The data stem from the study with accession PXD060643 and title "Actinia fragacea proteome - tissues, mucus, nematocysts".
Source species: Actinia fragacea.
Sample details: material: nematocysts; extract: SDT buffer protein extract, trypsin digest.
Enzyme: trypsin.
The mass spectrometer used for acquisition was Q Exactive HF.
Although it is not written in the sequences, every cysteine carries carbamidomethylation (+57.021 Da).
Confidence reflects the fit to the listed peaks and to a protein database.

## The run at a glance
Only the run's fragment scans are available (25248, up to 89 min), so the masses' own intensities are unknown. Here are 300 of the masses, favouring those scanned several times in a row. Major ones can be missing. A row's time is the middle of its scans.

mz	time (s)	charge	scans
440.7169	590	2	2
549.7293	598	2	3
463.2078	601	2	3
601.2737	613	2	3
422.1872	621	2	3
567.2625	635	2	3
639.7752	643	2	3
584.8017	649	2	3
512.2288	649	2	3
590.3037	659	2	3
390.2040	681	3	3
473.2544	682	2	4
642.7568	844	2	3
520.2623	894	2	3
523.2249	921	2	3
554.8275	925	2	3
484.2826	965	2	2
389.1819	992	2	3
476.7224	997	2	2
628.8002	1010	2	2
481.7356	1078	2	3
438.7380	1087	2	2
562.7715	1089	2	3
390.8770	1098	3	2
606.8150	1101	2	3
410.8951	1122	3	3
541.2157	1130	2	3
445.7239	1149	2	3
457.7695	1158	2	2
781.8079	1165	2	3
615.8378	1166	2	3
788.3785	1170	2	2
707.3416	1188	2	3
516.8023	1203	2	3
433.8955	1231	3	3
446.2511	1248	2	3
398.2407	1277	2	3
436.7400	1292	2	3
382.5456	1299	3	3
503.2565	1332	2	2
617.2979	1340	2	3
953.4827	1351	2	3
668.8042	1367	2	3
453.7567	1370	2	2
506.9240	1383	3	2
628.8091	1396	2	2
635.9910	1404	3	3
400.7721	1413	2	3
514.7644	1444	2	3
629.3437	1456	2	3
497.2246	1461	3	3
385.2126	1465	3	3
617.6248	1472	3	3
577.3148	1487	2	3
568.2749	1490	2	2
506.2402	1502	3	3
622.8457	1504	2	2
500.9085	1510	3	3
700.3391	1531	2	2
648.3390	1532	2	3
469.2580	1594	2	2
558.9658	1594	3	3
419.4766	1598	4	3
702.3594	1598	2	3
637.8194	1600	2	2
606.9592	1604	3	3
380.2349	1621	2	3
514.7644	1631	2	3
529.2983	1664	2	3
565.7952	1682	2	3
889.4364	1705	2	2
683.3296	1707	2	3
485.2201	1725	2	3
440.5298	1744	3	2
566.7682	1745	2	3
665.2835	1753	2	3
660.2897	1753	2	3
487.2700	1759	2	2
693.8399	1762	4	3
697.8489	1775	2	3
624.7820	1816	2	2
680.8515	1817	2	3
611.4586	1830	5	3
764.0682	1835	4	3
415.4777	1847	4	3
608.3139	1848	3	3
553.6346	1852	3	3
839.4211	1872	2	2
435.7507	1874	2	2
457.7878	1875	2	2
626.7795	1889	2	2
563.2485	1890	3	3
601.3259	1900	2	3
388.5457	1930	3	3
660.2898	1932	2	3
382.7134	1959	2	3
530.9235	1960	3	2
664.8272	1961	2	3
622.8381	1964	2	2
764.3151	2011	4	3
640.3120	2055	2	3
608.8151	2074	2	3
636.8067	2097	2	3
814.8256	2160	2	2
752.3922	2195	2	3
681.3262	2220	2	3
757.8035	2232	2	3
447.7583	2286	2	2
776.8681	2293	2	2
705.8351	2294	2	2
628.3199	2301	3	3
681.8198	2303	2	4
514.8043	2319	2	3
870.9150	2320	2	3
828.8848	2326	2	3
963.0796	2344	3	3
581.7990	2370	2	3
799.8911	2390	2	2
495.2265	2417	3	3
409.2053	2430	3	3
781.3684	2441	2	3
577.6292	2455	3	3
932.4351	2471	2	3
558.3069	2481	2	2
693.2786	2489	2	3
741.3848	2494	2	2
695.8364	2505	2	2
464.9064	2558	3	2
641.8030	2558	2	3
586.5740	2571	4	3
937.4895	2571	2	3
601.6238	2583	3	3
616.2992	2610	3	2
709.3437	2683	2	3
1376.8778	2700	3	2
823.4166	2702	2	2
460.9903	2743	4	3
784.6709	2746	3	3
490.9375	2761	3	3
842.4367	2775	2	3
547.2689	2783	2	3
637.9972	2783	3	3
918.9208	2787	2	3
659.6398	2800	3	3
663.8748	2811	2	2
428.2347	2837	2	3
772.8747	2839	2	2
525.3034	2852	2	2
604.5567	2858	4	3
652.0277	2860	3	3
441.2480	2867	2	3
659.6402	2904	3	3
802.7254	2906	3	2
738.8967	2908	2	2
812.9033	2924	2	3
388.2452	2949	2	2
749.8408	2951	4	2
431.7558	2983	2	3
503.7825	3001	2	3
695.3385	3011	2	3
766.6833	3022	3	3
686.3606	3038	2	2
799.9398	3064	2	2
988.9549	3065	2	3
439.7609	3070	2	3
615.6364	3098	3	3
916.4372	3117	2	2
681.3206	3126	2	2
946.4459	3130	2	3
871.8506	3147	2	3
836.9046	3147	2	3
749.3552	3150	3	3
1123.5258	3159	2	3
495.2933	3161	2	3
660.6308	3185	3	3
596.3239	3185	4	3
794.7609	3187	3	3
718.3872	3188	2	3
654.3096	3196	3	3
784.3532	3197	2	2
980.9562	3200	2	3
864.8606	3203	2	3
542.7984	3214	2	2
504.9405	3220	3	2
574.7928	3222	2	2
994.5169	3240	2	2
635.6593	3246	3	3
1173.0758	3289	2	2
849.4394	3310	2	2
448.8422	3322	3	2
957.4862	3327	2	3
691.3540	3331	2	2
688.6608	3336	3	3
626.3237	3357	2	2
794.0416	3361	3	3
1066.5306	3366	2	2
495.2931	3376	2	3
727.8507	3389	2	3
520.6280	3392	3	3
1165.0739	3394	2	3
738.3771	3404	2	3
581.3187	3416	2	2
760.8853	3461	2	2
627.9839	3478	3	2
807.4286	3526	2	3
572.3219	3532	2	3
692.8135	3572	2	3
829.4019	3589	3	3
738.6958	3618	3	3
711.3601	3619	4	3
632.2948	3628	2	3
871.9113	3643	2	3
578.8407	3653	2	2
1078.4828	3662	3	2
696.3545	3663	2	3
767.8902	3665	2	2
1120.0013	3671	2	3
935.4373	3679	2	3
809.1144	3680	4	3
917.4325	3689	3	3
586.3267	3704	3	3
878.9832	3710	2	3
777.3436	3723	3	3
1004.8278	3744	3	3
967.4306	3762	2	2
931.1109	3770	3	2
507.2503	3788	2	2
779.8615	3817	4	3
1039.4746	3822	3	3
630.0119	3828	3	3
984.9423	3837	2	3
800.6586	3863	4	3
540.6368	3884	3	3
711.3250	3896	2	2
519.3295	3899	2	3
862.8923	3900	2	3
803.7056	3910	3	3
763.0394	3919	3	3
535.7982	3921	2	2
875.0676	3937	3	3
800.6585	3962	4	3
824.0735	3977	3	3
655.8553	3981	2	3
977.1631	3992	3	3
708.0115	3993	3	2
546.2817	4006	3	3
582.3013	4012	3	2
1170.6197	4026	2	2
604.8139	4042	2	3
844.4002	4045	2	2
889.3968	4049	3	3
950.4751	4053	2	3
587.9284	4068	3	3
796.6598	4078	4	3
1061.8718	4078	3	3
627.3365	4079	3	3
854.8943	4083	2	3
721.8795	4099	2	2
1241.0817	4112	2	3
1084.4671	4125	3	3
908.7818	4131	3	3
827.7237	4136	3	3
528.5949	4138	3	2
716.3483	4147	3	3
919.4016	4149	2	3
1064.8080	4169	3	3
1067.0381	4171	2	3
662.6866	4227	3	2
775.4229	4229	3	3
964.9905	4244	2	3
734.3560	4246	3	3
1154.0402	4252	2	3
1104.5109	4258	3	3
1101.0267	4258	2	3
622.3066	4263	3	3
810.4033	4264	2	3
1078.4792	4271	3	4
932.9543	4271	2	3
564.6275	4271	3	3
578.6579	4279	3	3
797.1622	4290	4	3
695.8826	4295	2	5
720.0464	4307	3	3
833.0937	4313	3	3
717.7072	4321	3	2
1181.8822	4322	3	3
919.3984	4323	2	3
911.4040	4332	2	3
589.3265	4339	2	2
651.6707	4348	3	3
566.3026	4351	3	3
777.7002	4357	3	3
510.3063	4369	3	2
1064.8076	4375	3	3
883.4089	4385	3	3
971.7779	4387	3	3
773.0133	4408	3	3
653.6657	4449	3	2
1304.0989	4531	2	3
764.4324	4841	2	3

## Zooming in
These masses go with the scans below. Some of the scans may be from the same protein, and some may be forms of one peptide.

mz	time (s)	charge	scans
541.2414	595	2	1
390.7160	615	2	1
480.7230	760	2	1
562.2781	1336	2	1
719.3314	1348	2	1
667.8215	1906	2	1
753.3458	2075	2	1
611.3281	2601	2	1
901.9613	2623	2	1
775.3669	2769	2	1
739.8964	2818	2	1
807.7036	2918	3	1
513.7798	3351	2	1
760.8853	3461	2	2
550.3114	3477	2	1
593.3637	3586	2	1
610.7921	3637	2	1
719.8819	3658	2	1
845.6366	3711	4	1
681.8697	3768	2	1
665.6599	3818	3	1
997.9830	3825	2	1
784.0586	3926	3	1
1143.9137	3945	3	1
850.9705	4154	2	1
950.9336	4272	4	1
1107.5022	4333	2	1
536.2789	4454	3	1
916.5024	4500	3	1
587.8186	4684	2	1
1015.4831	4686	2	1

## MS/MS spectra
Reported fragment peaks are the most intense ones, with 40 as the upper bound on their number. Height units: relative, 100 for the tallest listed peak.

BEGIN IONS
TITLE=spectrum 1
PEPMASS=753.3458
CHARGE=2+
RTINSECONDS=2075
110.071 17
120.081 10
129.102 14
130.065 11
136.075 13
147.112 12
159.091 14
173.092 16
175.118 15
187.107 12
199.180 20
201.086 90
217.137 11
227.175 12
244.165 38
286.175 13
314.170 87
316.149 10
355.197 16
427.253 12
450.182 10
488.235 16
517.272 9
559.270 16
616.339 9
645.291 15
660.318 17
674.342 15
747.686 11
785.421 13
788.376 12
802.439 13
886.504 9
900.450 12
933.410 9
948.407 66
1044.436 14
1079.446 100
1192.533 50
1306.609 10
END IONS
What it could be:
  AEIIMCQTADEPK, probability 90%
Protein: Protein flightless-1 homolog (LOC116308690, A0A6P8J5N9, Actinia tenebrosa)
Labelled peaks: y1 = 147.112, y2 = 244.165, y4 = 488.235, y5 = 559.270, y6 = 660.318, y7 = 788.376, y8 = 948.407, y9 = 1079.446, y10 = 1192.533, b2 = 201.086, b3 = 314.170, b4 = 427.253, y1-H2O = 129.102, y3-H2O = 355.197, a2 = 173.092, a3 = 286.175, internal-II-CO = 199.180, internal-II = 227.175

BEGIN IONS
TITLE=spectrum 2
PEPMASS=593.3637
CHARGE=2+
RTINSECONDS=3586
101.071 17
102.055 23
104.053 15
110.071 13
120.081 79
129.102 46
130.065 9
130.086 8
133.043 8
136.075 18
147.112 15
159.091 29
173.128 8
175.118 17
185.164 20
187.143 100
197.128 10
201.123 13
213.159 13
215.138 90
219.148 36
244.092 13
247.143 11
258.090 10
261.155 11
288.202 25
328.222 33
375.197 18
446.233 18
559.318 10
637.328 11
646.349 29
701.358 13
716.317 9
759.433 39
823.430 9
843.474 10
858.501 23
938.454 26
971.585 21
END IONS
What it could be:
  TLLVLSLANNK, probability 99%
Protein: Protein flightless-1 homolog (LOC116308690, A0A6P8J5N9, Actinia tenebrosa)
Labelled peaks: y1 = 147.112, y2 = 261.155, y3 = 375.197, y4 = 446.233, y5 = 559.318, y6 = 646.349, y7 = 759.433, y8 = 858.501, y9 = 971.585, b2 = 215.138, b3 = 328.222, y1-H2O = 129.102, y1-NH3 = 130.086, b2-H2O = 197.128, a2 = 187.143, internal-LS-CO = 173.128, internal-LV-CO = 185.164, internal-LS = 201.123, internal-LV = 213.159

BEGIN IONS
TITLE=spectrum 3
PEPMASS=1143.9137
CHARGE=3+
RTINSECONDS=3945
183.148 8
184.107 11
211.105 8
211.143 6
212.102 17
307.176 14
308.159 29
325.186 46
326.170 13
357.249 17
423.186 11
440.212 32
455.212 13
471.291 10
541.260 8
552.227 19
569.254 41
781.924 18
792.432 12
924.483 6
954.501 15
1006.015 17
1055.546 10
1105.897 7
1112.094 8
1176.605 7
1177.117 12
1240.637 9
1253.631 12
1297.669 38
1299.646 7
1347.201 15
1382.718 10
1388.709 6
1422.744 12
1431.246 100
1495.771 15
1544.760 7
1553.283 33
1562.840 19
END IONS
What it could be:
  NPIDEPAVNQELVYAVDARPVEAFPSHNPIK, probability 90%
Protein: Filamin-A-like (LOC116305872, A0A6P8IWE9, Actinia tenebrosa)
Labelled peaks: y3 = 357.249, y4 = 471.291, y7 = 792.432, y14 = 1562.840, y14 2+ = 781.924, y17 2+ = 924.483, y18 2+ = 1006.015, y19 2+ = 1055.546, y20 2+ = 1112.094, y22 2+ = 1240.637, y23 2+ = 1297.669, y24 2+ = 1347.201, y25 2+ = 1382.718, y26 2+ = 1431.246, y27 2+ = 1495.771, y28 2+ = 1553.283, y30 3+ = 1105.897, b2 = 212.102, b3 = 325.186, b4 = 440.212, b5 = 569.254, y26-NH3 2+ = 1422.744, y28-NH3 2+ = 1544.760, b3-H2O = 307.176, b3-NH3 = 308.159, b4-NH3 = 423.186, b5-NH3 = 552.227, a2 = 184.107, a5 = 541.260, internal-PI-CO = 183.148, internal-PI = 211.143, internal-PID = 326.170, internal-PIDE = 455.212

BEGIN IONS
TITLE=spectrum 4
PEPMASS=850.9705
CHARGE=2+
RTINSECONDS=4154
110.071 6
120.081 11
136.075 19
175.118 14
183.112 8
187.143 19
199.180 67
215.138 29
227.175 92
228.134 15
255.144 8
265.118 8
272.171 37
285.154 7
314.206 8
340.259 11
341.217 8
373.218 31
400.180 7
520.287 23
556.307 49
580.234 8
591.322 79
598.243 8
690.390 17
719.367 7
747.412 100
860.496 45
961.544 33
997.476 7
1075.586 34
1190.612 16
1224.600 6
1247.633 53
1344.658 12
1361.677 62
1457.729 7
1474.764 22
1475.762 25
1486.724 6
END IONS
What it could be:
  LLLNGDNTLGVAFTPR, probability 99%
Protein: Filamin-A-like (LOC116305872, A0A6P8IWE9, Actinia tenebrosa)
Labelled peaks: y1 = 175.118, y2 = 272.171, y3 = 373.218, y4 = 520.287, y5 = 591.322, y6 = 690.390, y7 = 747.412, y8 = 860.496, y9 = 961.544, y10 = 1075.586, y11 = 1190.612, y12 = 1247.633, y13 = 1361.677, y14 = 1474.764, b2 = 227.175, b3 = 340.259, y2-NH3 = 255.144, y13-NH3 = 1344.658, y14-NH3 = 1457.729, a2 = 199.180, internal-TL-CO = 187.143, internal-TL = 215.138, internal-LN = 228.134, internal-LNG = 285.154, internal-LLN = 341.217, internal-LNGD = 400.180, immonium F = 120.081, y14 M+1 = 1475.762

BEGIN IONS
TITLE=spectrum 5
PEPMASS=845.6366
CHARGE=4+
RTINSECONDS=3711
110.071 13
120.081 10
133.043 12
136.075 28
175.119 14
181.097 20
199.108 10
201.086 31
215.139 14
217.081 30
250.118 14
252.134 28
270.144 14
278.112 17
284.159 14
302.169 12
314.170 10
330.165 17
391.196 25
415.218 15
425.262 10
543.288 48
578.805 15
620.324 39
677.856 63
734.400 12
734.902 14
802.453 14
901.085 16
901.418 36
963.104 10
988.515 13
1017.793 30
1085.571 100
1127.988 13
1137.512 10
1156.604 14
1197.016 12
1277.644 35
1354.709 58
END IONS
What it could be:
  AEITCQDNGDGSCNINYLPTAPGEYTIHIR, probability 90%
Protein: Filamin-A-like (LOC116305872, A0A6P8IWE9, Actinia tenebrosa)
Labelled peaks: y1 = 175.119, y3 = 425.262, y6 = 802.453, y8 = 988.515, y9 = 1085.571, y9 2+ = 543.288, y10 = 1156.604, y10 2+ = 578.805, y12 = 1354.709, y12 2+ = 677.856, y13 2+ = 734.400, b2 = 201.086, b3 = 314.170, b4 = 415.218, y11-H2O 2+ = 620.324, internal-PT-H2O = 181.097, internal-PT = 199.108, internal-IT = 215.139, internal-NY-CO = 250.118, internal-PTA-H2O = 252.134, internal-PTA = 270.144, internal-NY = 278.112, internal-INY = 391.196, immonium H = 110.071, immonium C(cam) = 133.043, immonium Y = 136.075, y13 2+ M+1 = 734.902

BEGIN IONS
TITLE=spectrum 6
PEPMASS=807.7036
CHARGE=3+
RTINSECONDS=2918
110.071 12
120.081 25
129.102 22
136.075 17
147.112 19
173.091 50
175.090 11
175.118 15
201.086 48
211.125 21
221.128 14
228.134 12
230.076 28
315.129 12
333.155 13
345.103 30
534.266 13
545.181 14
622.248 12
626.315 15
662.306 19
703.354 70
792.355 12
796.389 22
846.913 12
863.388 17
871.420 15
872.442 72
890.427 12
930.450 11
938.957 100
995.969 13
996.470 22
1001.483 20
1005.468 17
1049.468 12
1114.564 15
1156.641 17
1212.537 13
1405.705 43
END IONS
What it could be:
  AENDDPSTWPGHLEPLGSQNEK, probability 99%
Protein: tRNA wybutosine-synthesizing protein 5-like (LOC116302340, A0A6P8IL35, Actinia tenebrosa)
Labelled peaks: y1 = 147.112, y6 = 662.306, y8 = 872.442, y9 = 1001.483, y10 = 1114.564, y11 2+ = 626.315, y13 = 1405.705, y13 2+ = 703.354, y14 2+ = 796.389, y15 2+ = 846.913, y16 2+ = 890.427, y17 2+ = 938.957, y18 2+ = 996.470, b2 = 201.086, b3 = 315.129, b5 = 545.181, y1-H2O = 129.102, y17-NH3 2+ = 930.450, a2 = 173.091, internal-ND = 230.076, internal-NDD = 345.103, internal-PGHLE = 534.266, immonium H = 110.071

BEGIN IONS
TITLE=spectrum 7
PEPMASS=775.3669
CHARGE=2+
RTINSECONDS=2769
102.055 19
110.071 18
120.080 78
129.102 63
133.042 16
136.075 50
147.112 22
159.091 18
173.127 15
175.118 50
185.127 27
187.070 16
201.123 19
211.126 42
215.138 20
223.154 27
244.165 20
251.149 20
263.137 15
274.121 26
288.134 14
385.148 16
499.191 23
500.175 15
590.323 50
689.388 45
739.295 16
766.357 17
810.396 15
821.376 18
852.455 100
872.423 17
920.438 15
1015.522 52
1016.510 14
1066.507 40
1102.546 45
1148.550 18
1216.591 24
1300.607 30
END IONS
What it could be:
  EGFNSYYVTQSVR, probability 99%
Protein: Uncharacterized protein LOC116287120 isoform X4 (LOC116287120, A0A6P8GZL2, Actinia tenebrosa)
Labelled peaks: y1 = 175.118, y5 = 590.323, y6 = 689.388, y7 = 852.455, y8 = 1015.522, y9 = 1102.546, y10 = 1216.591, b2 = 187.070, a1 = 102.055, precursor-H2O 2+ = 766.357, internal-VT-CO = 173.127, internal-VT = 201.123, internal-YV = 263.137, immonium F = 120.080, immonium Y = 136.075

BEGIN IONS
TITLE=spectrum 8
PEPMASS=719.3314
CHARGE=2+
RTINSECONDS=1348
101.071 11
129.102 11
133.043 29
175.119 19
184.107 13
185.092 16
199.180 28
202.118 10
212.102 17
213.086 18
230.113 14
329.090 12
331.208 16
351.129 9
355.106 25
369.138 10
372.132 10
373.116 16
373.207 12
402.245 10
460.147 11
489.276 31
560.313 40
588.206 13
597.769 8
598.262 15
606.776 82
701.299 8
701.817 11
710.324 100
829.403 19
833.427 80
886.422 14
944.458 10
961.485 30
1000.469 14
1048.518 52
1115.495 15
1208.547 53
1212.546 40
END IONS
What it could be:
  QTCSQLCASAGVR, probability 99%
Protein: Uncharacterized protein LOC116305687 (LOC116305687, A0A6P8IWL1, Actinia tenebrosa)
Labelled peaks: y1 = 175.119, y3 = 331.208, y4 = 402.245, y5 = 489.276, y6 = 560.313, y8 = 833.427, y9 = 961.485, y10 = 1048.518, y11 = 1208.547, b2 = 230.113, y9-NH3 = 944.458, b2-H2O = 212.102, b2-NH3 = 213.086, b3-H2O = 372.132, b3-NH3 = 373.116, b4-NH3 = 460.147, b5-NH3 = 588.206, a1 = 101.071, a2 = 202.118, precursor-H2O 2+ = 710.324, immonium C(cam) = 133.043
Another precursor seems to contribute: IIPDNGPASSNPEK, 2+, precursor 719.86. Ions: y3 = 373.207, y8 = 829.403, y9 = 886.422, y10 = 1000.469, y11 = 1115.495, y12 = 1212.546

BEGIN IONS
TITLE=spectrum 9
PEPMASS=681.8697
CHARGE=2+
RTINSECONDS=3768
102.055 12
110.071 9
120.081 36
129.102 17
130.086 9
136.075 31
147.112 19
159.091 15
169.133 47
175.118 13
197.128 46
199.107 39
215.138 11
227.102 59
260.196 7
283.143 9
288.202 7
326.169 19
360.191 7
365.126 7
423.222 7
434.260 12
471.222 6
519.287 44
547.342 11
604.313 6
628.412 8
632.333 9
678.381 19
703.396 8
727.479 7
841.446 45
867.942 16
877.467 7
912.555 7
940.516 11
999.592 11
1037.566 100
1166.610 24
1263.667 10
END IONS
What it could be:
  VPEPVYMISSLK, probability 99%
Protein: Protein flightless-1 homolog (LOC116308690, A0A6P8J5N9, Actinia tenebrosa)
Labelled peaks: y1 = 147.112, y2 = 260.196, y4 = 434.260, y5 = 547.342, y6 = 678.381, y7 = 841.446, y8 = 940.516, y9 = 1037.566, y9 2+ = 519.287, y10 = 1166.610, y11 = 1263.667, y11 2+ = 632.333, b2 = 197.128, b3 = 326.169, b4 = 423.222, y1-H2O = 129.102, y1-NH3 = 130.086, a2 = 169.133, internal-PE-CO = 199.107, internal-PE = 227.102, internal-PVY = 360.191, internal-PVYMI = 604.313, immonium E = 102.055, immonium Y = 136.075

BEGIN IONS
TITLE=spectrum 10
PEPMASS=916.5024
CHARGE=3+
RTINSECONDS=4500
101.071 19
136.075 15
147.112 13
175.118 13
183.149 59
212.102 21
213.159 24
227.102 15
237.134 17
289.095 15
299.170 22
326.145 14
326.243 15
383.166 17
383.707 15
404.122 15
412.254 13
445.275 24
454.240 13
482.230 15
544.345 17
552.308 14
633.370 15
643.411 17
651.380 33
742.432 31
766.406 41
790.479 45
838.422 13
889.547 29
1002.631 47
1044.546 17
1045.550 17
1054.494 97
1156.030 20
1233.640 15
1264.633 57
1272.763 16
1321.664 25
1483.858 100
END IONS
What it could be:
  HVLTTVDCQPIPNNGVLVFVVGQLK, probability 99%
Protein: Nuclear transport factor 2 (LOC116304746, A0A6P8IWP2, Actinia tenebrosa)
Labelled peaks: y1 = 147.112, y4 = 445.275, y5 = 544.345, y6 = 643.411, y7 = 790.479, y8 = 889.547, y9 = 1002.631, y12 = 1272.763, y14 = 1483.858, y14 2+ = 742.432, b2 = 237.134, b5 = 552.308, b6 = 651.380, b7 = 766.406, b7 2+ = 383.707, b9 = 1054.494, b11 = 1264.633, b6-H2O = 633.370, internal-PN = 212.102, internal-VL = 213.159, internal-CQ = 289.095, internal-GQL = 299.170, internal-PNN = 326.145, internal-PNNG = 383.166, internal-DCQ = 404.122, internal-PNNGV = 482.230, immonium Q = 101.071

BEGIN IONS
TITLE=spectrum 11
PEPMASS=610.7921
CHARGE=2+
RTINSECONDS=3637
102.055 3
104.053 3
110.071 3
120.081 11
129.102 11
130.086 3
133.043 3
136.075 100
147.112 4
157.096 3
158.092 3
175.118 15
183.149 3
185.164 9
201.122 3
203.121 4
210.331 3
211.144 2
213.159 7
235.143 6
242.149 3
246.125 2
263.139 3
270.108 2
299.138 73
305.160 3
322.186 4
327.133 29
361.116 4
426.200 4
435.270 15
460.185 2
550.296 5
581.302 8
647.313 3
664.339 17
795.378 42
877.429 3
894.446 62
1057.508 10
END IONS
What it could be:
  YYVMNDIFR, probability 99%
Protein: Nuclear transport factor 2 (LOC116304746, A0A6P8IWP2, Actinia tenebrosa)
Labelled peaks: y1 = 175.118, y2 = 322.186, y3 = 435.270, y4 = 550.296, y5 = 664.339, y6 = 795.378, y7 = 894.446, y8 = 1057.508, b2 = 327.133, b3 = 426.200, y1-NH3 = 158.092, y2-NH3 = 305.160, y5-NH3 = 647.313, a2 = 299.138, internal-YV-CO = 235.143, internal-YV = 263.139, internal-MND = 361.116, internal-VMND = 460.185, immonium M = 104.053, immonium F = 120.081, immonium Y = 136.075

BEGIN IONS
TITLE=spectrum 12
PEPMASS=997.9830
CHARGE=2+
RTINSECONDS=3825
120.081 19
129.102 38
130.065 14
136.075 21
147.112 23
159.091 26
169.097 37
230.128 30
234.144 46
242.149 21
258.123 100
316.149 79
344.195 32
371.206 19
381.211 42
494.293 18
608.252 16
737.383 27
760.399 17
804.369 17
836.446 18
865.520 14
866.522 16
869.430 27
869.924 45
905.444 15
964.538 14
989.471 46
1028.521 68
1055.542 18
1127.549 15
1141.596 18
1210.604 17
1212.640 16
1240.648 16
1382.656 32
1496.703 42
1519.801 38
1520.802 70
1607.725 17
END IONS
What it could be:
  WALQNGDMDKVNELFSK, probability 99%
Protein: Myotrophin-like (LOC116286781, A0A6P8GY91, Actinia tenebrosa)
Labelled peaks: y1 = 147.112, y2 = 234.144, y3 = 381.211, y4 = 494.293, y6 = 737.383, y7 = 836.446, y8 = 964.538, y10 = 1210.604, y12 = 1382.656, y13 = 1496.703, y15 2+ = 869.430, b2 = 258.123, b3 = 371.206, y1-H2O = 129.102, y14-NH3 = 1607.725, y14-NH3 2+ = 804.369, a2 = 230.128, precursor-NH3 2+ = 989.471, internal-LQ = 242.149, immonium F = 120.081, immonium W = 159.091, y15 2+ M+1 = 869.924

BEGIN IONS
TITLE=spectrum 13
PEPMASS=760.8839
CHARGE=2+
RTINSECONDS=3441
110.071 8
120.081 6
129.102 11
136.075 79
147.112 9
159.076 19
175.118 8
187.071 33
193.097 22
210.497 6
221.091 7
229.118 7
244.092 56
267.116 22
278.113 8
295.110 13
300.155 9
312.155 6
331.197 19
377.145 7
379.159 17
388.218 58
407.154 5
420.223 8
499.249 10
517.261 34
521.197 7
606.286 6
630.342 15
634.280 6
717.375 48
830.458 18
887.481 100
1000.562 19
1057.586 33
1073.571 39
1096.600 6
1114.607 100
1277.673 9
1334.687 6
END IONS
What it could be:
  DAGYGGLGLSIEGPSK, probability 99%
Protein: Filamin-A-like (LOC116305872, A0A6P8IWE9, Actinia tenebrosa)
Labelled peaks: y1 = 147.112, y3 = 331.197, y4 = 388.218, y5 = 517.261, y6 = 630.342, y7 = 717.375, y8 = 830.458, y9 = 887.481, y10 = 1000.562, y11 = 1057.586, y12 = 1114.607, y13 = 1277.673, y14 = 1334.687, b2 = 187.071, b3 = 244.092, b4 = 407.154, b6 = 521.197, b7 = 634.280, y1-H2O = 129.102, y5-H2O = 499.249, y12-H2O = 1096.600, a2 = 159.076, a4 = 379.159, a7 = 606.286, internal-GY-CO = 193.097, internal-GY = 221.091, internal-GYG = 278.113, internal-IEG = 300.155, immonium Y = 136.075

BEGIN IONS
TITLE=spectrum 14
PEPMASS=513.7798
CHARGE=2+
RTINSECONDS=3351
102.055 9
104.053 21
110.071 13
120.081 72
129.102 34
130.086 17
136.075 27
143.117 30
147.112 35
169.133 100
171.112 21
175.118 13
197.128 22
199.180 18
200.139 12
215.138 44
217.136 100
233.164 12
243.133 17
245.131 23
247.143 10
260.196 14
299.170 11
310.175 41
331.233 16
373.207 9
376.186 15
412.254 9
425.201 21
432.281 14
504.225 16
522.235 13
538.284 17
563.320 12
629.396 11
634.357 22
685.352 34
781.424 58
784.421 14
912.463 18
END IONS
What it could be:
  ELVFIDYK, probability 98%
Protein: tRNA wybutosine-synthesizing protein 5-like (LOC116302340, A0A6P8IL35, Actinia tenebrosa)
Labelled peaks: y1 = 147.112, y2 = 310.175, y3 = 425.201, y4 = 538.284, y5 = 685.352, y6 = 784.421, b2 = 243.133, y1-H2O = 129.102, y1-NH3 = 130.086, a1 = 102.055, a2 = 215.138, internal-FID = 376.186, immonium F = 120.081, immonium Y = 136.075
Another precursor seems to contribute: IMFAMTAIK, 2+, precursor 513.28. Ions: b2 = 245.131, y2 = 260.196, y3 = 331.233, y4 = 432.281, y5 = 563.320, y6 = 634.357, y7 = 781.424, y8 = 912.463

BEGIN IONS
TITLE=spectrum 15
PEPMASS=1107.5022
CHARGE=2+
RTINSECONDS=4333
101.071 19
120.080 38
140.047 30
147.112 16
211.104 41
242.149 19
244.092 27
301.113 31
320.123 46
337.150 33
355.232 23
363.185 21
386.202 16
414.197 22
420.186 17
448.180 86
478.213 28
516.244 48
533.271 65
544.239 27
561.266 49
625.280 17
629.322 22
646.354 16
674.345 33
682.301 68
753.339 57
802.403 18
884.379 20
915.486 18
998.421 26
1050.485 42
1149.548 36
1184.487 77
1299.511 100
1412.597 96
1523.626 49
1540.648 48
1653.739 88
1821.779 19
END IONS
What it could be:
  FGDQILQIDGENMAGFDTDK, probability 99%
Protein: Syntenin-1-like (LOC116303745, A0A6P8IQJ3, Actinia tenebrosa)
Labelled peaks: y1 = 147.112, y3 = 363.185, y4 = 478.213, y5 = 625.280, y6 = 682.301, y7 = 753.339, y8 = 884.379, y9 = 998.421, y11 = 1184.487, y12 = 1299.511, y13 = 1412.597, y14 = 1540.648, y15 = 1653.739, b3 = 320.123, b4 = 448.180, b5 = 561.266, b6 = 674.345, b7 = 802.403, b8 = 915.486, y14-NH3 = 1523.626, b5-NH3 = 544.239, a4 = 420.186, a5 = 533.271, a6 = 646.354, internal-QI = 242.149, internal-DQ = 244.092, internal-GDQ = 301.113, internal-QIL = 355.232, internal-GDQI = 414.197, immonium Q = 101.071, immonium F = 120.080

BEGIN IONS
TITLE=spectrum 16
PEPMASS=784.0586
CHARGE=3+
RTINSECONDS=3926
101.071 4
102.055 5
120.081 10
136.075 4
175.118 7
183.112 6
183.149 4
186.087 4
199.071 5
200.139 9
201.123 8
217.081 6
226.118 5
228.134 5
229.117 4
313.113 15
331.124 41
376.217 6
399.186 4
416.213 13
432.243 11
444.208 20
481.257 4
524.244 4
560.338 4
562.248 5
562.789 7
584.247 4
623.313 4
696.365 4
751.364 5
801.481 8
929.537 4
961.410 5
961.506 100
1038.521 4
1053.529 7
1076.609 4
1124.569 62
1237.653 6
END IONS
What it could be:
  DHSMLTFEGQQFQGAIAITQK, probability 90%
Protein: Nuclear transport factor 2 (LOC116304746, A0A6P8IWP2, Actinia tenebrosa)
Labelled peaks: y3 = 376.217, y5 = 560.338, y8 = 801.481, y9 = 929.537, y10 = 1076.609, b5 = 584.247, b8 = 961.410, immonium Q = 101.071, immonium E = 102.055, immonium F = 120.081

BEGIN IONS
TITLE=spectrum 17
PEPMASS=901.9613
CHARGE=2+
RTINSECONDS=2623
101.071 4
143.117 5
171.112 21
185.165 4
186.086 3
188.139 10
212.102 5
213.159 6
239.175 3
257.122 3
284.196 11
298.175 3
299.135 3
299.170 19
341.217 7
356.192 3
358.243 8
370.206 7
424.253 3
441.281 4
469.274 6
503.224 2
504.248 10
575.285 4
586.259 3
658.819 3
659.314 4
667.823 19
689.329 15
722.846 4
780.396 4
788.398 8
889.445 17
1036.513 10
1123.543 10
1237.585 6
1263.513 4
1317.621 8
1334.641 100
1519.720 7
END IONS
What it could be:
  AVLGQPNSFTVNASNAGR, probability 99%
Protein: Filamin-A-like (LOC116305872, A0A6P8IWE9, Actinia tenebrosa)
Labelled peaks: y5 = 504.248, y6 = 575.285, y7 = 689.329, y8 = 788.398, y9 = 889.445, y10 = 1036.513, y11 = 1123.543, y12 = 1237.585, y13 = 1334.641, y13 2+ = 667.823, y15 = 1519.720, b2 = 171.112, b3 = 284.196, b4 = 341.217, b5 = 469.274, y13-NH3 = 1317.621, y13-H2O 2+ = 658.819, y13-NH3 2+ = 659.314, y14-H2O 2+ = 722.846, a2 = 143.117, a5 = 441.281, internal-VL-CO = 185.165, internal-GQ = 186.086, internal-PN = 212.102, internal-VL = 213.159, internal-PNS = 299.135, internal-LGQ = 299.170, immonium Q = 101.071

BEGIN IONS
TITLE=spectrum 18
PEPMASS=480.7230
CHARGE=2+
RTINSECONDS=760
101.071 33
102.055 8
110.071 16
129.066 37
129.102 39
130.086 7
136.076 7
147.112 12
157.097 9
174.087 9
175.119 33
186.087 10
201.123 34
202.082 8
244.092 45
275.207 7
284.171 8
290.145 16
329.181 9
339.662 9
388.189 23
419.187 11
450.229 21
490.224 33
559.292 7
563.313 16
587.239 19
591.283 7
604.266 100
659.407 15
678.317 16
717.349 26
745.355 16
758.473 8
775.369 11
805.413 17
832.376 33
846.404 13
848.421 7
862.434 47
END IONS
What it could be:
  GADINAEDR, probability 99%
Protein: Myotrophin-like (LOC116286781, A0A6P8GY91, Actinia tenebrosa)
Labelled peaks: y1 = 175.119, y2 = 290.145, y3 = 419.187, y4 = 490.224, y5 = 604.266, y6 = 717.349, y7 = 832.376, b2 = 129.066, b3 = 244.092, y5-NH3 = 587.239, a2 = 101.071, internal-NA = 186.087, immonium E = 102.055
Another precursor seems to contribute: VGGGQLSSTR, 2+, precursor 481.26. Ions: b2 = 157.097, y4 = 450.229, y5 = 563.313, y8 = 805.413, y9 = 862.434

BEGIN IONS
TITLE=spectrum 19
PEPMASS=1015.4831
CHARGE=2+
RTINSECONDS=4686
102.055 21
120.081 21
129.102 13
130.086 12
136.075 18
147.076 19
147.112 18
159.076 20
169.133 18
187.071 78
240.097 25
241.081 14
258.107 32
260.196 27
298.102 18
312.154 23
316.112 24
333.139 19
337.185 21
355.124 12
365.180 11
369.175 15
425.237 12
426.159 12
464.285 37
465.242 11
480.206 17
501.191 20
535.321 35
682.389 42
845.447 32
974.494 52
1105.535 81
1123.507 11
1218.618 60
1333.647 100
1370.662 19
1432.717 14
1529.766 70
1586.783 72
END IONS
What it could be:
  GEEQGPVDLMEYFAGFLK, probability 99%
Protein: tRNA wybutosine-synthesizing protein 5-like (LOC116302340, A0A6P8IL35, Actinia tenebrosa)
Labelled peaks: y1 = 147.112, y2 = 260.196, y4 = 464.285, y5 = 535.321, y6 = 682.389, y7 = 845.447, y8 = 974.494, y9 = 1105.535, y10 = 1218.618, y11 = 1333.647, y12 = 1432.717, y13 = 1529.766, y14 = 1586.783, b2 = 187.071, b3 = 316.112, b5 = 501.191, y1-H2O = 129.102, y1-NH3 = 130.086, b3-H2O = 298.102, b4-H2O = 426.159, a2 = 159.076, internal-EQ-H2O = 240.097, internal-EQ = 258.107, internal-PVD = 312.154, internal-GPVD = 369.175, internal-PVDL = 425.237, immonium E = 102.055, immonium F = 120.081, immonium Y = 136.075

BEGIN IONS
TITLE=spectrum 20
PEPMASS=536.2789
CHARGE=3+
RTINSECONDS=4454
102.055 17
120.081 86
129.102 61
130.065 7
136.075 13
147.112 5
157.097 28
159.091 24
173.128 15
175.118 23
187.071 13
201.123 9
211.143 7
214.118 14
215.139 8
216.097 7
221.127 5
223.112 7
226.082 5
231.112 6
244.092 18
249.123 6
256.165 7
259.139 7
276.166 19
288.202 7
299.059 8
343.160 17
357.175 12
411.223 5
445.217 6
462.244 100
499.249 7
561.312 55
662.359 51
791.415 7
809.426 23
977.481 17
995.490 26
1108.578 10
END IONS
What it could be:
  GVVNELGEFTVWTR, probability 99%
Protein: Filamin-A-like (LOC116305872, A0A6P8IWE9, Actinia tenebrosa)
Labelled peaks: y1 = 175.118, y2 = 276.166, y3 = 462.244, y4 = 561.312, y5 = 662.359, y6 = 809.426, y8 = 995.490, y9 = 1108.578, b2 = 157.097, b3 = 256.165, b5 = 499.249, y2-NH3 = 259.139, y3-NH3 = 445.217, y3-NH3 2+ = 223.112, y6-H2O = 791.415, y8-H2O = 977.481, a2 = 129.102, internal-TV-CO = 173.128, internal-GE = 187.071, internal-TV = 201.123, internal-VN = 214.118, internal-NE-CO = 216.097, internal-FT-CO = 221.127, internal-NE-H2O = 226.082, internal-FT-H2O = 231.112, internal-NE = 244.092, internal-FT = 249.123, internal-VNE = 343.160, internal-NEL = 357.175, immonium E = 102.055, immonium F = 120.081, immonium W = 159.091

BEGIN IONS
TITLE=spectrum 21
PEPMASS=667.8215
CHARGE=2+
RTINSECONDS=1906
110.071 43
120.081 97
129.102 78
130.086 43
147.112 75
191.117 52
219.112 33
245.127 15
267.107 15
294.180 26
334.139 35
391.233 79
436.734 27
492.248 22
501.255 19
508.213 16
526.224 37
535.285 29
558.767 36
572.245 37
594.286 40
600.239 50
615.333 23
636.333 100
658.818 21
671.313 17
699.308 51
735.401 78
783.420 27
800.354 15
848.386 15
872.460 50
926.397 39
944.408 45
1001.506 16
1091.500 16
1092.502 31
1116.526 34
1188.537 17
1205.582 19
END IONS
What it could be:
  FADEHVTGSPFK, probability 99%
Protein: Filamin-A-like (LOC116305872, A0A6P8IWE9, Actinia tenebrosa)
Labelled peaks: y1 = 147.112, y2 = 294.180, y3 = 391.233, y5 = 535.285, y6 = 636.333, y7 = 735.401, y8 = 872.460, y8 2+ = 436.734, y9 = 1001.506, y9 2+ = 501.255, y10 = 1116.526, y10 2+ = 558.767, y11 2+ = 594.286, b2 = 219.112, b3 = 334.139, b5 = 600.239, b6 = 699.308, b7 = 800.354, b9 = 944.408, b11 = 1188.537, y1-H2O = 129.102, y1-NH3 = 130.086, y9-H2O 2+ = 492.248, b9-H2O = 926.397, a2 = 191.117, a5 = 572.245, a6 = 671.313, precursor-H2O 2+ = 658.818, internal-PF = 245.127, internal-EH = 267.107, immonium H = 110.071, immonium F = 120.081

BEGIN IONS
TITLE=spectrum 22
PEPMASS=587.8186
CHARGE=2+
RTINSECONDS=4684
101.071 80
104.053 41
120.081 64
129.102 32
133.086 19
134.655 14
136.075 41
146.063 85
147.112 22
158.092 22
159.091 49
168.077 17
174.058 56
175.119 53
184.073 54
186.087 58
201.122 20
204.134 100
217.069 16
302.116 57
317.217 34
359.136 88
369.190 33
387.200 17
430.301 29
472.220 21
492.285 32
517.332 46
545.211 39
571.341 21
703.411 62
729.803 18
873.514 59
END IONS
What it could be:
  (ac)-MQGLWSLIGK, probability 99%
Protein: N-terminal kinase-like protein (LOC116303813, A0A6P8IQC7, Actinia tenebrosa)
Labelled peaks: y1 = 147.112, y2 = 204.134, y3 = 317.217, y4 = 430.301, y5 = 517.332, y6 = 703.411, y8 = 873.514, b1 = 174.058, b2 = 302.116, b3 = 359.136, b4 = 472.220, y1-H2O = 129.102, y9-H2O 2+ = 492.285, a1 = 146.063, internal-QG-CO = 158.092, internal-QG = 186.087, internal-SL = 201.122, internal-LWS-H2O = 369.190, internal-LWS = 387.200, immonium Q = 101.071, immonium M = 104.053, immonium W = 159.091

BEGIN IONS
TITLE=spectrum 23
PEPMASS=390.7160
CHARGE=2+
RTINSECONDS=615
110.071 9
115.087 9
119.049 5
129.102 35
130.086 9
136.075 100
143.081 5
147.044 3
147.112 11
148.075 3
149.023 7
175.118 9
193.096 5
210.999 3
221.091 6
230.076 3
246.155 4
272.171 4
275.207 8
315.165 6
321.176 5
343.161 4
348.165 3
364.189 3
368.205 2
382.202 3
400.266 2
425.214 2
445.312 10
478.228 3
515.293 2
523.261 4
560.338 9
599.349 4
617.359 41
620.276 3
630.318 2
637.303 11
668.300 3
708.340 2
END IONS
What it could be:
  YGDGLKK, probability 98%
Protein: Filamin-A-like (LOC116305872, A0A6P8IWE9, Actinia tenebrosa)
Labelled peaks: y1 = 147.112, y2 = 275.207, y4 = 445.312, y5 = 560.338, y6 = 617.359, b2 = 221.091, y1-H2O = 129.102, y1-NH3 = 130.086, y6-H2O = 599.349, a2 = 193.096, precursor-NH3 2+ = 382.202, internal-GDG = 230.076, internal-GDGL = 343.161, immonium Y = 136.075

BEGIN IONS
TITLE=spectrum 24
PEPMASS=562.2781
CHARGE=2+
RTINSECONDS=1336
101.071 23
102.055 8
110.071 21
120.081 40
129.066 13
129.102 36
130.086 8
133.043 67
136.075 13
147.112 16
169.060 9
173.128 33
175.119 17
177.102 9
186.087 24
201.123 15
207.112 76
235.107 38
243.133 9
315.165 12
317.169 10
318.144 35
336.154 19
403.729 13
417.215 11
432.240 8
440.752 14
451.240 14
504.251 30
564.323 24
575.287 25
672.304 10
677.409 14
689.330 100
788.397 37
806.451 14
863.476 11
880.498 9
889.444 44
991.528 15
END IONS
Against scan 17, this peptide measures about 679.37 Da lighter. Recurring here: that scan's y5, y6, y7, y8 and y9.
What it could be:
  SFTVNASNAGR, probability 99%
Protein: Filamin-A-like (LOC116305872, A0A6P8IWE9, Actinia tenebrosa)
Labelled peaks: y1 = 175.119, y4 = 417.215, y5 = 504.251, y6 = 575.287, y7 = 689.330, y8 = 788.397, y9 = 889.444, b2 = 235.107, b3 = 336.154, y7-NH3 = 672.304, b3-H2O = 318.144, a2 = 207.112, internal-AG-CO = 101.071, internal-AG = 129.066, internal-TV-CO = 173.128, internal-NA = 186.087, internal-TV = 201.123, internal-TVN = 315.165, immonium F = 120.081

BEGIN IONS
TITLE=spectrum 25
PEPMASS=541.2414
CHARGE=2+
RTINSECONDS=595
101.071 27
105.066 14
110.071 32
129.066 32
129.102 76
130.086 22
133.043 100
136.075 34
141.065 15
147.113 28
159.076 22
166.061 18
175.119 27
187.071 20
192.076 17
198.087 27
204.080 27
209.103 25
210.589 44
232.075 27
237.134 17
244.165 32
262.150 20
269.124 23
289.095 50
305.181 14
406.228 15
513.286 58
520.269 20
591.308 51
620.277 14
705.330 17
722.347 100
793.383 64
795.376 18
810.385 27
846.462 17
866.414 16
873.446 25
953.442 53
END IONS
What it could be:
  GACAMANTSAK, probability 99%
Protein: Ubiquitin-like modifier-activating enzyme ATG7 (LOC116286657, A0A6P8H049, Actinia tenebrosa)
Labelled peaks: y1 = 147.113, y3 = 305.181, y4 = 406.228, y5 = 520.269, y6 = 591.308, y7 = 722.347, y8 = 793.383, b2 = 129.066, b3 = 289.095, y1-H2O = 129.102, y1-NH3 = 130.086, a2 = 101.071, immonium C(cam) = 133.043

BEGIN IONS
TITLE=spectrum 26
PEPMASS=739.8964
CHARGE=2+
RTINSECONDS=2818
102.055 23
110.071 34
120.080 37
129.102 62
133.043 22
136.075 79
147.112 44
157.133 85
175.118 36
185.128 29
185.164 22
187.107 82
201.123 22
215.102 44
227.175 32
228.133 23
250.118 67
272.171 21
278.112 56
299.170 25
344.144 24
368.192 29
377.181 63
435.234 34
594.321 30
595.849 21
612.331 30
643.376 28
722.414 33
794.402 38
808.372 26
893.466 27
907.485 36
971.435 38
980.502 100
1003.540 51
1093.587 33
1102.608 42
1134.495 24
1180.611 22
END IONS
What it could be:
  AINSLSYNQLVEK, probability 99%
Protein: Ubiquitin carboxyl-terminal hydrolase (LOC116299703, A0A6P8IAP9, Actinia tenebrosa)
Labelled peaks: y1 = 147.112, y7 = 893.466, y8 = 980.502, y9 = 1093.587, y10 = 1180.611, b2 = 185.128, b3 = 299.170, y1-H2O = 129.102, b4-H2O = 368.192, a2 = 157.133, immonium E = 102.055, immonium Y = 136.075

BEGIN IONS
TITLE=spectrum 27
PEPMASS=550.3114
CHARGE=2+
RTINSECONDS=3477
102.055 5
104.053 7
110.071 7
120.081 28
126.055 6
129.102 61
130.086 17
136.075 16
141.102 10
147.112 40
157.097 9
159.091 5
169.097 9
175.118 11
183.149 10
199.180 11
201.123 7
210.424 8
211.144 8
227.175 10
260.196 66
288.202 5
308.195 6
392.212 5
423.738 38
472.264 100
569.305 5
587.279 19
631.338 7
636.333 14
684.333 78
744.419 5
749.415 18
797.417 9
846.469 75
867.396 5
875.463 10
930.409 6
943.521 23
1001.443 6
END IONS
What it could be:
  GVPPLFNDLK, probability 99%
Protein: N-alpha-acetyltransferase 15, NatA auxiliary subunit-like (LOC116303571, A0A6P8IRX7, Actinia tenebrosa)
Labelled peaks: y1 = 147.112, y2 = 260.196, y5 = 636.333, y6 = 749.415, y7 = 846.469, y7 2+ = 423.738, y8 = 943.521, y8 2+ = 472.264, b2 = 157.097, y1-NH3 = 130.086, a2 = 129.102, internal-PL-CO = 183.149, internal-PL = 211.144, internal-PPL = 308.195, internal-PPLFN = 569.305, internal-PLFND = 587.279, internal-PPLFND = 684.333, immonium F = 120.081

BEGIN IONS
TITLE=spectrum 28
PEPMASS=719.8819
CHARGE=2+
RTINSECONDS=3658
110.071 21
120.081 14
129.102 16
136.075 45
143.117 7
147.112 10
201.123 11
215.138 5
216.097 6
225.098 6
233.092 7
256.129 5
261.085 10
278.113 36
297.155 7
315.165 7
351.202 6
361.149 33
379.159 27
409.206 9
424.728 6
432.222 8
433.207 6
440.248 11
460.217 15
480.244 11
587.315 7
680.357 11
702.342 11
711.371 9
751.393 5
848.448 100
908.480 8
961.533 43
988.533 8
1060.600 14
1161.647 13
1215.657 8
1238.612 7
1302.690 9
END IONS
What it could be:
  YNTVLPASLAFDK, probability 99%
Protein: Ubiquitin-like modifier-activating enzyme ATG7 (LOC116286657, A0A6P8H049, Actinia tenebrosa)
Labelled peaks: y1 = 147.112, y3 = 409.206, y4 = 480.244, y6 = 680.357, y7 = 751.393, y8 = 848.448, y8 2+ = 424.728, y9 = 961.533, y10 = 1060.600, y11 = 1161.647, b2 = 278.113, b3 = 379.159, y1-H2O = 129.102, b2-NH3 = 261.085, b3-H2O = 361.149, b4-H2O = 460.217, precursor-NH3 2+ = 711.371, internal-TV = 201.123, internal-NT = 216.097, internal-PAS = 256.129, internal-NTV-H2O = 297.155, internal-NTV = 315.165, internal-PASLA = 440.248, internal-PASLAF = 587.315, immonium F = 120.081, immonium Y = 136.075

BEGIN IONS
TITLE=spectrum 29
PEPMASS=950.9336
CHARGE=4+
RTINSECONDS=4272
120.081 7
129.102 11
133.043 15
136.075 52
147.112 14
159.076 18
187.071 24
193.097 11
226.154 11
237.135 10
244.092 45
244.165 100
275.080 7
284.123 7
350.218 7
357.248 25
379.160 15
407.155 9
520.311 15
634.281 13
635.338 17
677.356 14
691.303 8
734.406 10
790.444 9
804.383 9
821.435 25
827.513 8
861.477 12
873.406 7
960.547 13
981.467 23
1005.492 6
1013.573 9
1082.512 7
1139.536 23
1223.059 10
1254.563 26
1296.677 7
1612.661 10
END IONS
Relative to scan 13, this peptide measures about 2279.95 Da heavier. Recurring here: that scan's b2, b3, b4, b7 and y1.
What it could be:
  DAGYGGLGLSIEGPSKAEINCVDNEDGTCSVDYLPK, probability 99%
Protein: Filamin-A-like (LOC116305872, A0A6P8IWE9, Actinia tenebrosa)
Labelled peaks: y1 = 147.112, y2 = 244.165, y3 = 357.248, y4 = 520.311, y5 = 635.338, y6 = 734.406, y7 = 821.435, y8 = 981.467, y9 = 1082.512, y10 = 1139.536, y11 = 1254.563, y14 = 1612.661, b2 = 187.071, b3 = 244.092, b4 = 407.155, b7 = 634.281, b8 = 691.303, b9 = 804.383, y1-H2O = 129.102, y2-H2O = 226.154, b10-H2O = 873.406, a2 = 159.076, a4 = 379.160, internal-NC = 275.080, internal-EGP = 284.123, immonium C(cam) = 133.043, immonium Y = 136.075
Another precursor seems to contribute: VHLTPLSYESLEHASGFASEQCPEGIVAISSNTLR, 4+, precursor 950.72. Ions: b2 = 237.135, b3 = 350.218, y6 = 677.356, y7 = 790.444, y8 = 861.477, y9 = 960.547

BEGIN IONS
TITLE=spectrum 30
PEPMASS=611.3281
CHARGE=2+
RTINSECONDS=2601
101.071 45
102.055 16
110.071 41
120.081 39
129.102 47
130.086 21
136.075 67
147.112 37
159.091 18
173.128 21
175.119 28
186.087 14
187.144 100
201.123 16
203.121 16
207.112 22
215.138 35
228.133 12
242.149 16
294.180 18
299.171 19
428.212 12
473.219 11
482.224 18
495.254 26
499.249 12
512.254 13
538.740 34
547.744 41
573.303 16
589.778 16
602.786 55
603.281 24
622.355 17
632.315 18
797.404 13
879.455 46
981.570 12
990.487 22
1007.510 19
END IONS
What it could be:
  TLQGAESQLFK, probability 99%
Protein: Protein flightless-1 homolog (LOC116308690, A0A6P8J5N9, Actinia tenebrosa)
Labelled peaks: y1 = 147.112, y2 = 294.180, y5 = 622.355, y8 = 879.455, y9 = 1007.510, b2 = 215.138, y1-H2O = 129.102, y1-NH3 = 130.086, y9-NH3 = 990.487, y9-H2O 2+ = 495.254, a2 = 187.144, internal-LQG = 299.171, immonium Q = 101.071, immonium E = 102.055, immonium F = 120.081

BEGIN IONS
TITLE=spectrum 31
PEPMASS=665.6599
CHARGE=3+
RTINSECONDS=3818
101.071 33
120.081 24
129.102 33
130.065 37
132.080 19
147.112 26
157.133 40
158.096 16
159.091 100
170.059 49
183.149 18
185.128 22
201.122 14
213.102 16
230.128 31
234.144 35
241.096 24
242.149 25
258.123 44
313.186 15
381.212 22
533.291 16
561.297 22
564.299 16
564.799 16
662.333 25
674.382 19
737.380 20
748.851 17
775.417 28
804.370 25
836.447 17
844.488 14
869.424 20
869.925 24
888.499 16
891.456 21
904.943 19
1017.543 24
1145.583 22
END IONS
Same neutral mass as scan 12, at another charge and at about the same time. Shared peaks include scan 12's b2, y1, y2, y3, y6, y7 and y15 2+.
What it could be:
  WALQNGDMDKVNELFSK, probability 99%
Protein: Myotrophin-like (LOC116286781, A0A6P8GY91, Actinia tenebrosa)
Labelled peaks: y1 = 147.112, y2 = 234.144, y3 = 381.212, y6 = 737.380, y7 = 836.447, y13 2+ = 748.851, y15 2+ = 869.424, y16 2+ = 904.943, b2 = 258.123, y1-H2O = 129.102, y14-NH3 2+ = 804.370, a2 = 230.128, internal-ALQ = 313.186, immonium Q = 101.071, immonium F = 120.081, immonium W = 159.091, y15 2+ M+1 = 869.925

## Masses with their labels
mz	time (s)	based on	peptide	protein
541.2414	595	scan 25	GACAMANTSAK	Ubiquitin-like modifier-activating enzyme ATG7 (A0A6P8H049)
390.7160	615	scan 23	YGDGLKK	Filamin-A-like (A0A6P8IWE9)
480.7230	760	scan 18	GADINAEDR	Myotrophin-like (A0A6P8GY91)
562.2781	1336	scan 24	SFTVNASNAGR	Filamin-A-like (A0A6P8IWE9)
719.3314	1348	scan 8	QTCSQLCASAGVR	Uncharacterized protein LOC116305687 (A0A6P8IWL1)
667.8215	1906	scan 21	FADEHVTGSPFK	Filamin-A-like (A0A6P8IWE9)
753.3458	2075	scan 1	AEIIMCQTADEPK	Protein flightless-1 homolog (A0A6P8J5N9)
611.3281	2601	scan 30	TLQGAESQLFK	Protein flightless-1 homolog (A0A6P8J5N9)
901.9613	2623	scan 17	AVLGQPNSFTVNASNAGR	Filamin-A-like (A0A6P8IWE9)
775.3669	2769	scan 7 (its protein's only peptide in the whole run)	EGFNSYYVTQSVR	Uncharacterized protein LOC116287120 isoform X4 (A0A6P8GZL2) (rests on one peptide)
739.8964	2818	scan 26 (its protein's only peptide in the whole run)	AINSLSYNQLVEK	Ubiquitin carboxyl-terminal hydrolase (A0A6P8IAP9) (rests on one peptide)
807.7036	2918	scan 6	AENDDPSTWPGHLEPLGSQNEK	tRNA wybutosine-synthesizing protein 5-like (A0A6P8IL35)
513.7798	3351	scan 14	ELVFIDYK	tRNA wybutosine-synthesizing protein 5-like (A0A6P8IL35)
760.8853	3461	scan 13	DAGYGGLGLSIEGPSK	Filamin-A-like (A0A6P8IWE9)
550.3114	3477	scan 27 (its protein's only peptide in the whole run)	GVPPLFNDLK	N-alpha-acetyltransferase 15, NatA auxiliary subunit-like (A0A6P8IRX7) (rests on one peptide)
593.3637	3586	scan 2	TLLVLSLANNK	Protein flightless-1 homolog (A0A6P8J5N9)
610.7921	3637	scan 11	YYVMNDIFR	Nuclear transport factor 2 (A0A6P8IWP2)
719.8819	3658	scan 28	YNTVLPASLAFDK	Ubiquitin-like modifier-activating enzyme ATG7 (A0A6P8H049)
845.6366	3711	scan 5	AEITCQDNGDGSCNINYLPTAPGEYTIHIR	Filamin-A-like (A0A6P8IWE9)
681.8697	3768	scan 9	VPEPVYMISSLK	Protein flightless-1 homolog (A0A6P8J5N9)
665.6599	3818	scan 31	WALQNGDMDKVNELFSK	Myotrophin-like (A0A6P8GY91)
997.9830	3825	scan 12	WALQNGDMDKVNELFSK	Myotrophin-like (A0A6P8GY91)
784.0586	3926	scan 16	DHSMLTFEGQQFQGAIAITQK	Nuclear transport factor 2 (A0A6P8IWP2)
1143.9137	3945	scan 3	NPIDEPAVNQELVYAVDARPVEAFPSHNPIK	Filamin-A-like (A0A6P8IWE9)
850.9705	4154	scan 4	LLLNGDNTLGVAFTPR	Filamin-A-like (A0A6P8IWE9)
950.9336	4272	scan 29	DAGYGGLGLSIEGPSKAEINCVDNEDGTCSVDYLPK	Filamin-A-like (A0A6P8IWE9)
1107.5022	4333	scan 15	FGDQILQIDGENMAGFDTDK	Syntenin-1-like (A0A6P8IQJ3)
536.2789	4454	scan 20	GVVNELGEFTVWTR	Filamin-A-like (A0A6P8IWE9)
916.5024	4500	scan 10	HVLTTVDCQPIPNNGVLVFVVGQLK	Nuclear transport factor 2 (A0A6P8IWP2)
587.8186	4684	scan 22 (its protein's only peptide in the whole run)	(ac)-MQGLWSLIGK	N-terminal kinase-like protein (A0A6P8IQC7) (rests on one peptide)
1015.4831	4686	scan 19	GEEQGPVDLMEYFAGFLK	tRNA wybutosine-synthesizing protein 5-like (A0A6P8IL35)

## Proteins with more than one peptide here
- Scans 1, 2, 9 and 30: 4 peptides of Protein flightless-1 homolog (LOC116308690, A0A6P8J5N9, Actinia tenebrosa). These scans cover residues 127-137, 237-248, 703-715 and 824-834 of its 1265 residues.
- Scans 3, 4, 5, 13, 17, 20, 21, 23, 24 and 29: 10 peptides of Filamin-A-like (LOC116305872, A0A6P8IWE9, Actinia tenebrosa). These scans cover residues 1526-1556, 2020-2035, 2341-2347, 2362-2397, 2408-2419, 2555-2568, 2585-2614 and 2847-2864 of its 2923 residues.
- Scans 6, 14 and 19: 3 peptides of tRNA wybutosine-synthesizing protein 5-like (LOC116302340, A0A6P8IL35, Actinia tenebrosa). These scans cover residues 26-47, 198-205 and 311-328 of its 436 residues.
- Scans 10, 11 and 16: 3 peptides of Nuclear transport factor 2 (LOC116304746, A0A6P8IWP2, Actinia tenebrosa). These scans cover residues 33-53, 64-88 and 113-121 of its 127 residues.
- Scans 12, 18 and 31: 2 peptides of Myotrophin-like (LOC116286781, A0A6P8GY91, Actinia tenebrosa). These scans cover residues 7-23 and 58-66 of its 123 residues.
- Scans 25 and 28: 2 peptides of Ubiquitin-like modifier-activating enzyme ATG7 (LOC116286657, A0A6P8H049, Actinia tenebrosa). These scans cover residues 359-369 and 395-407 of its 466 residues.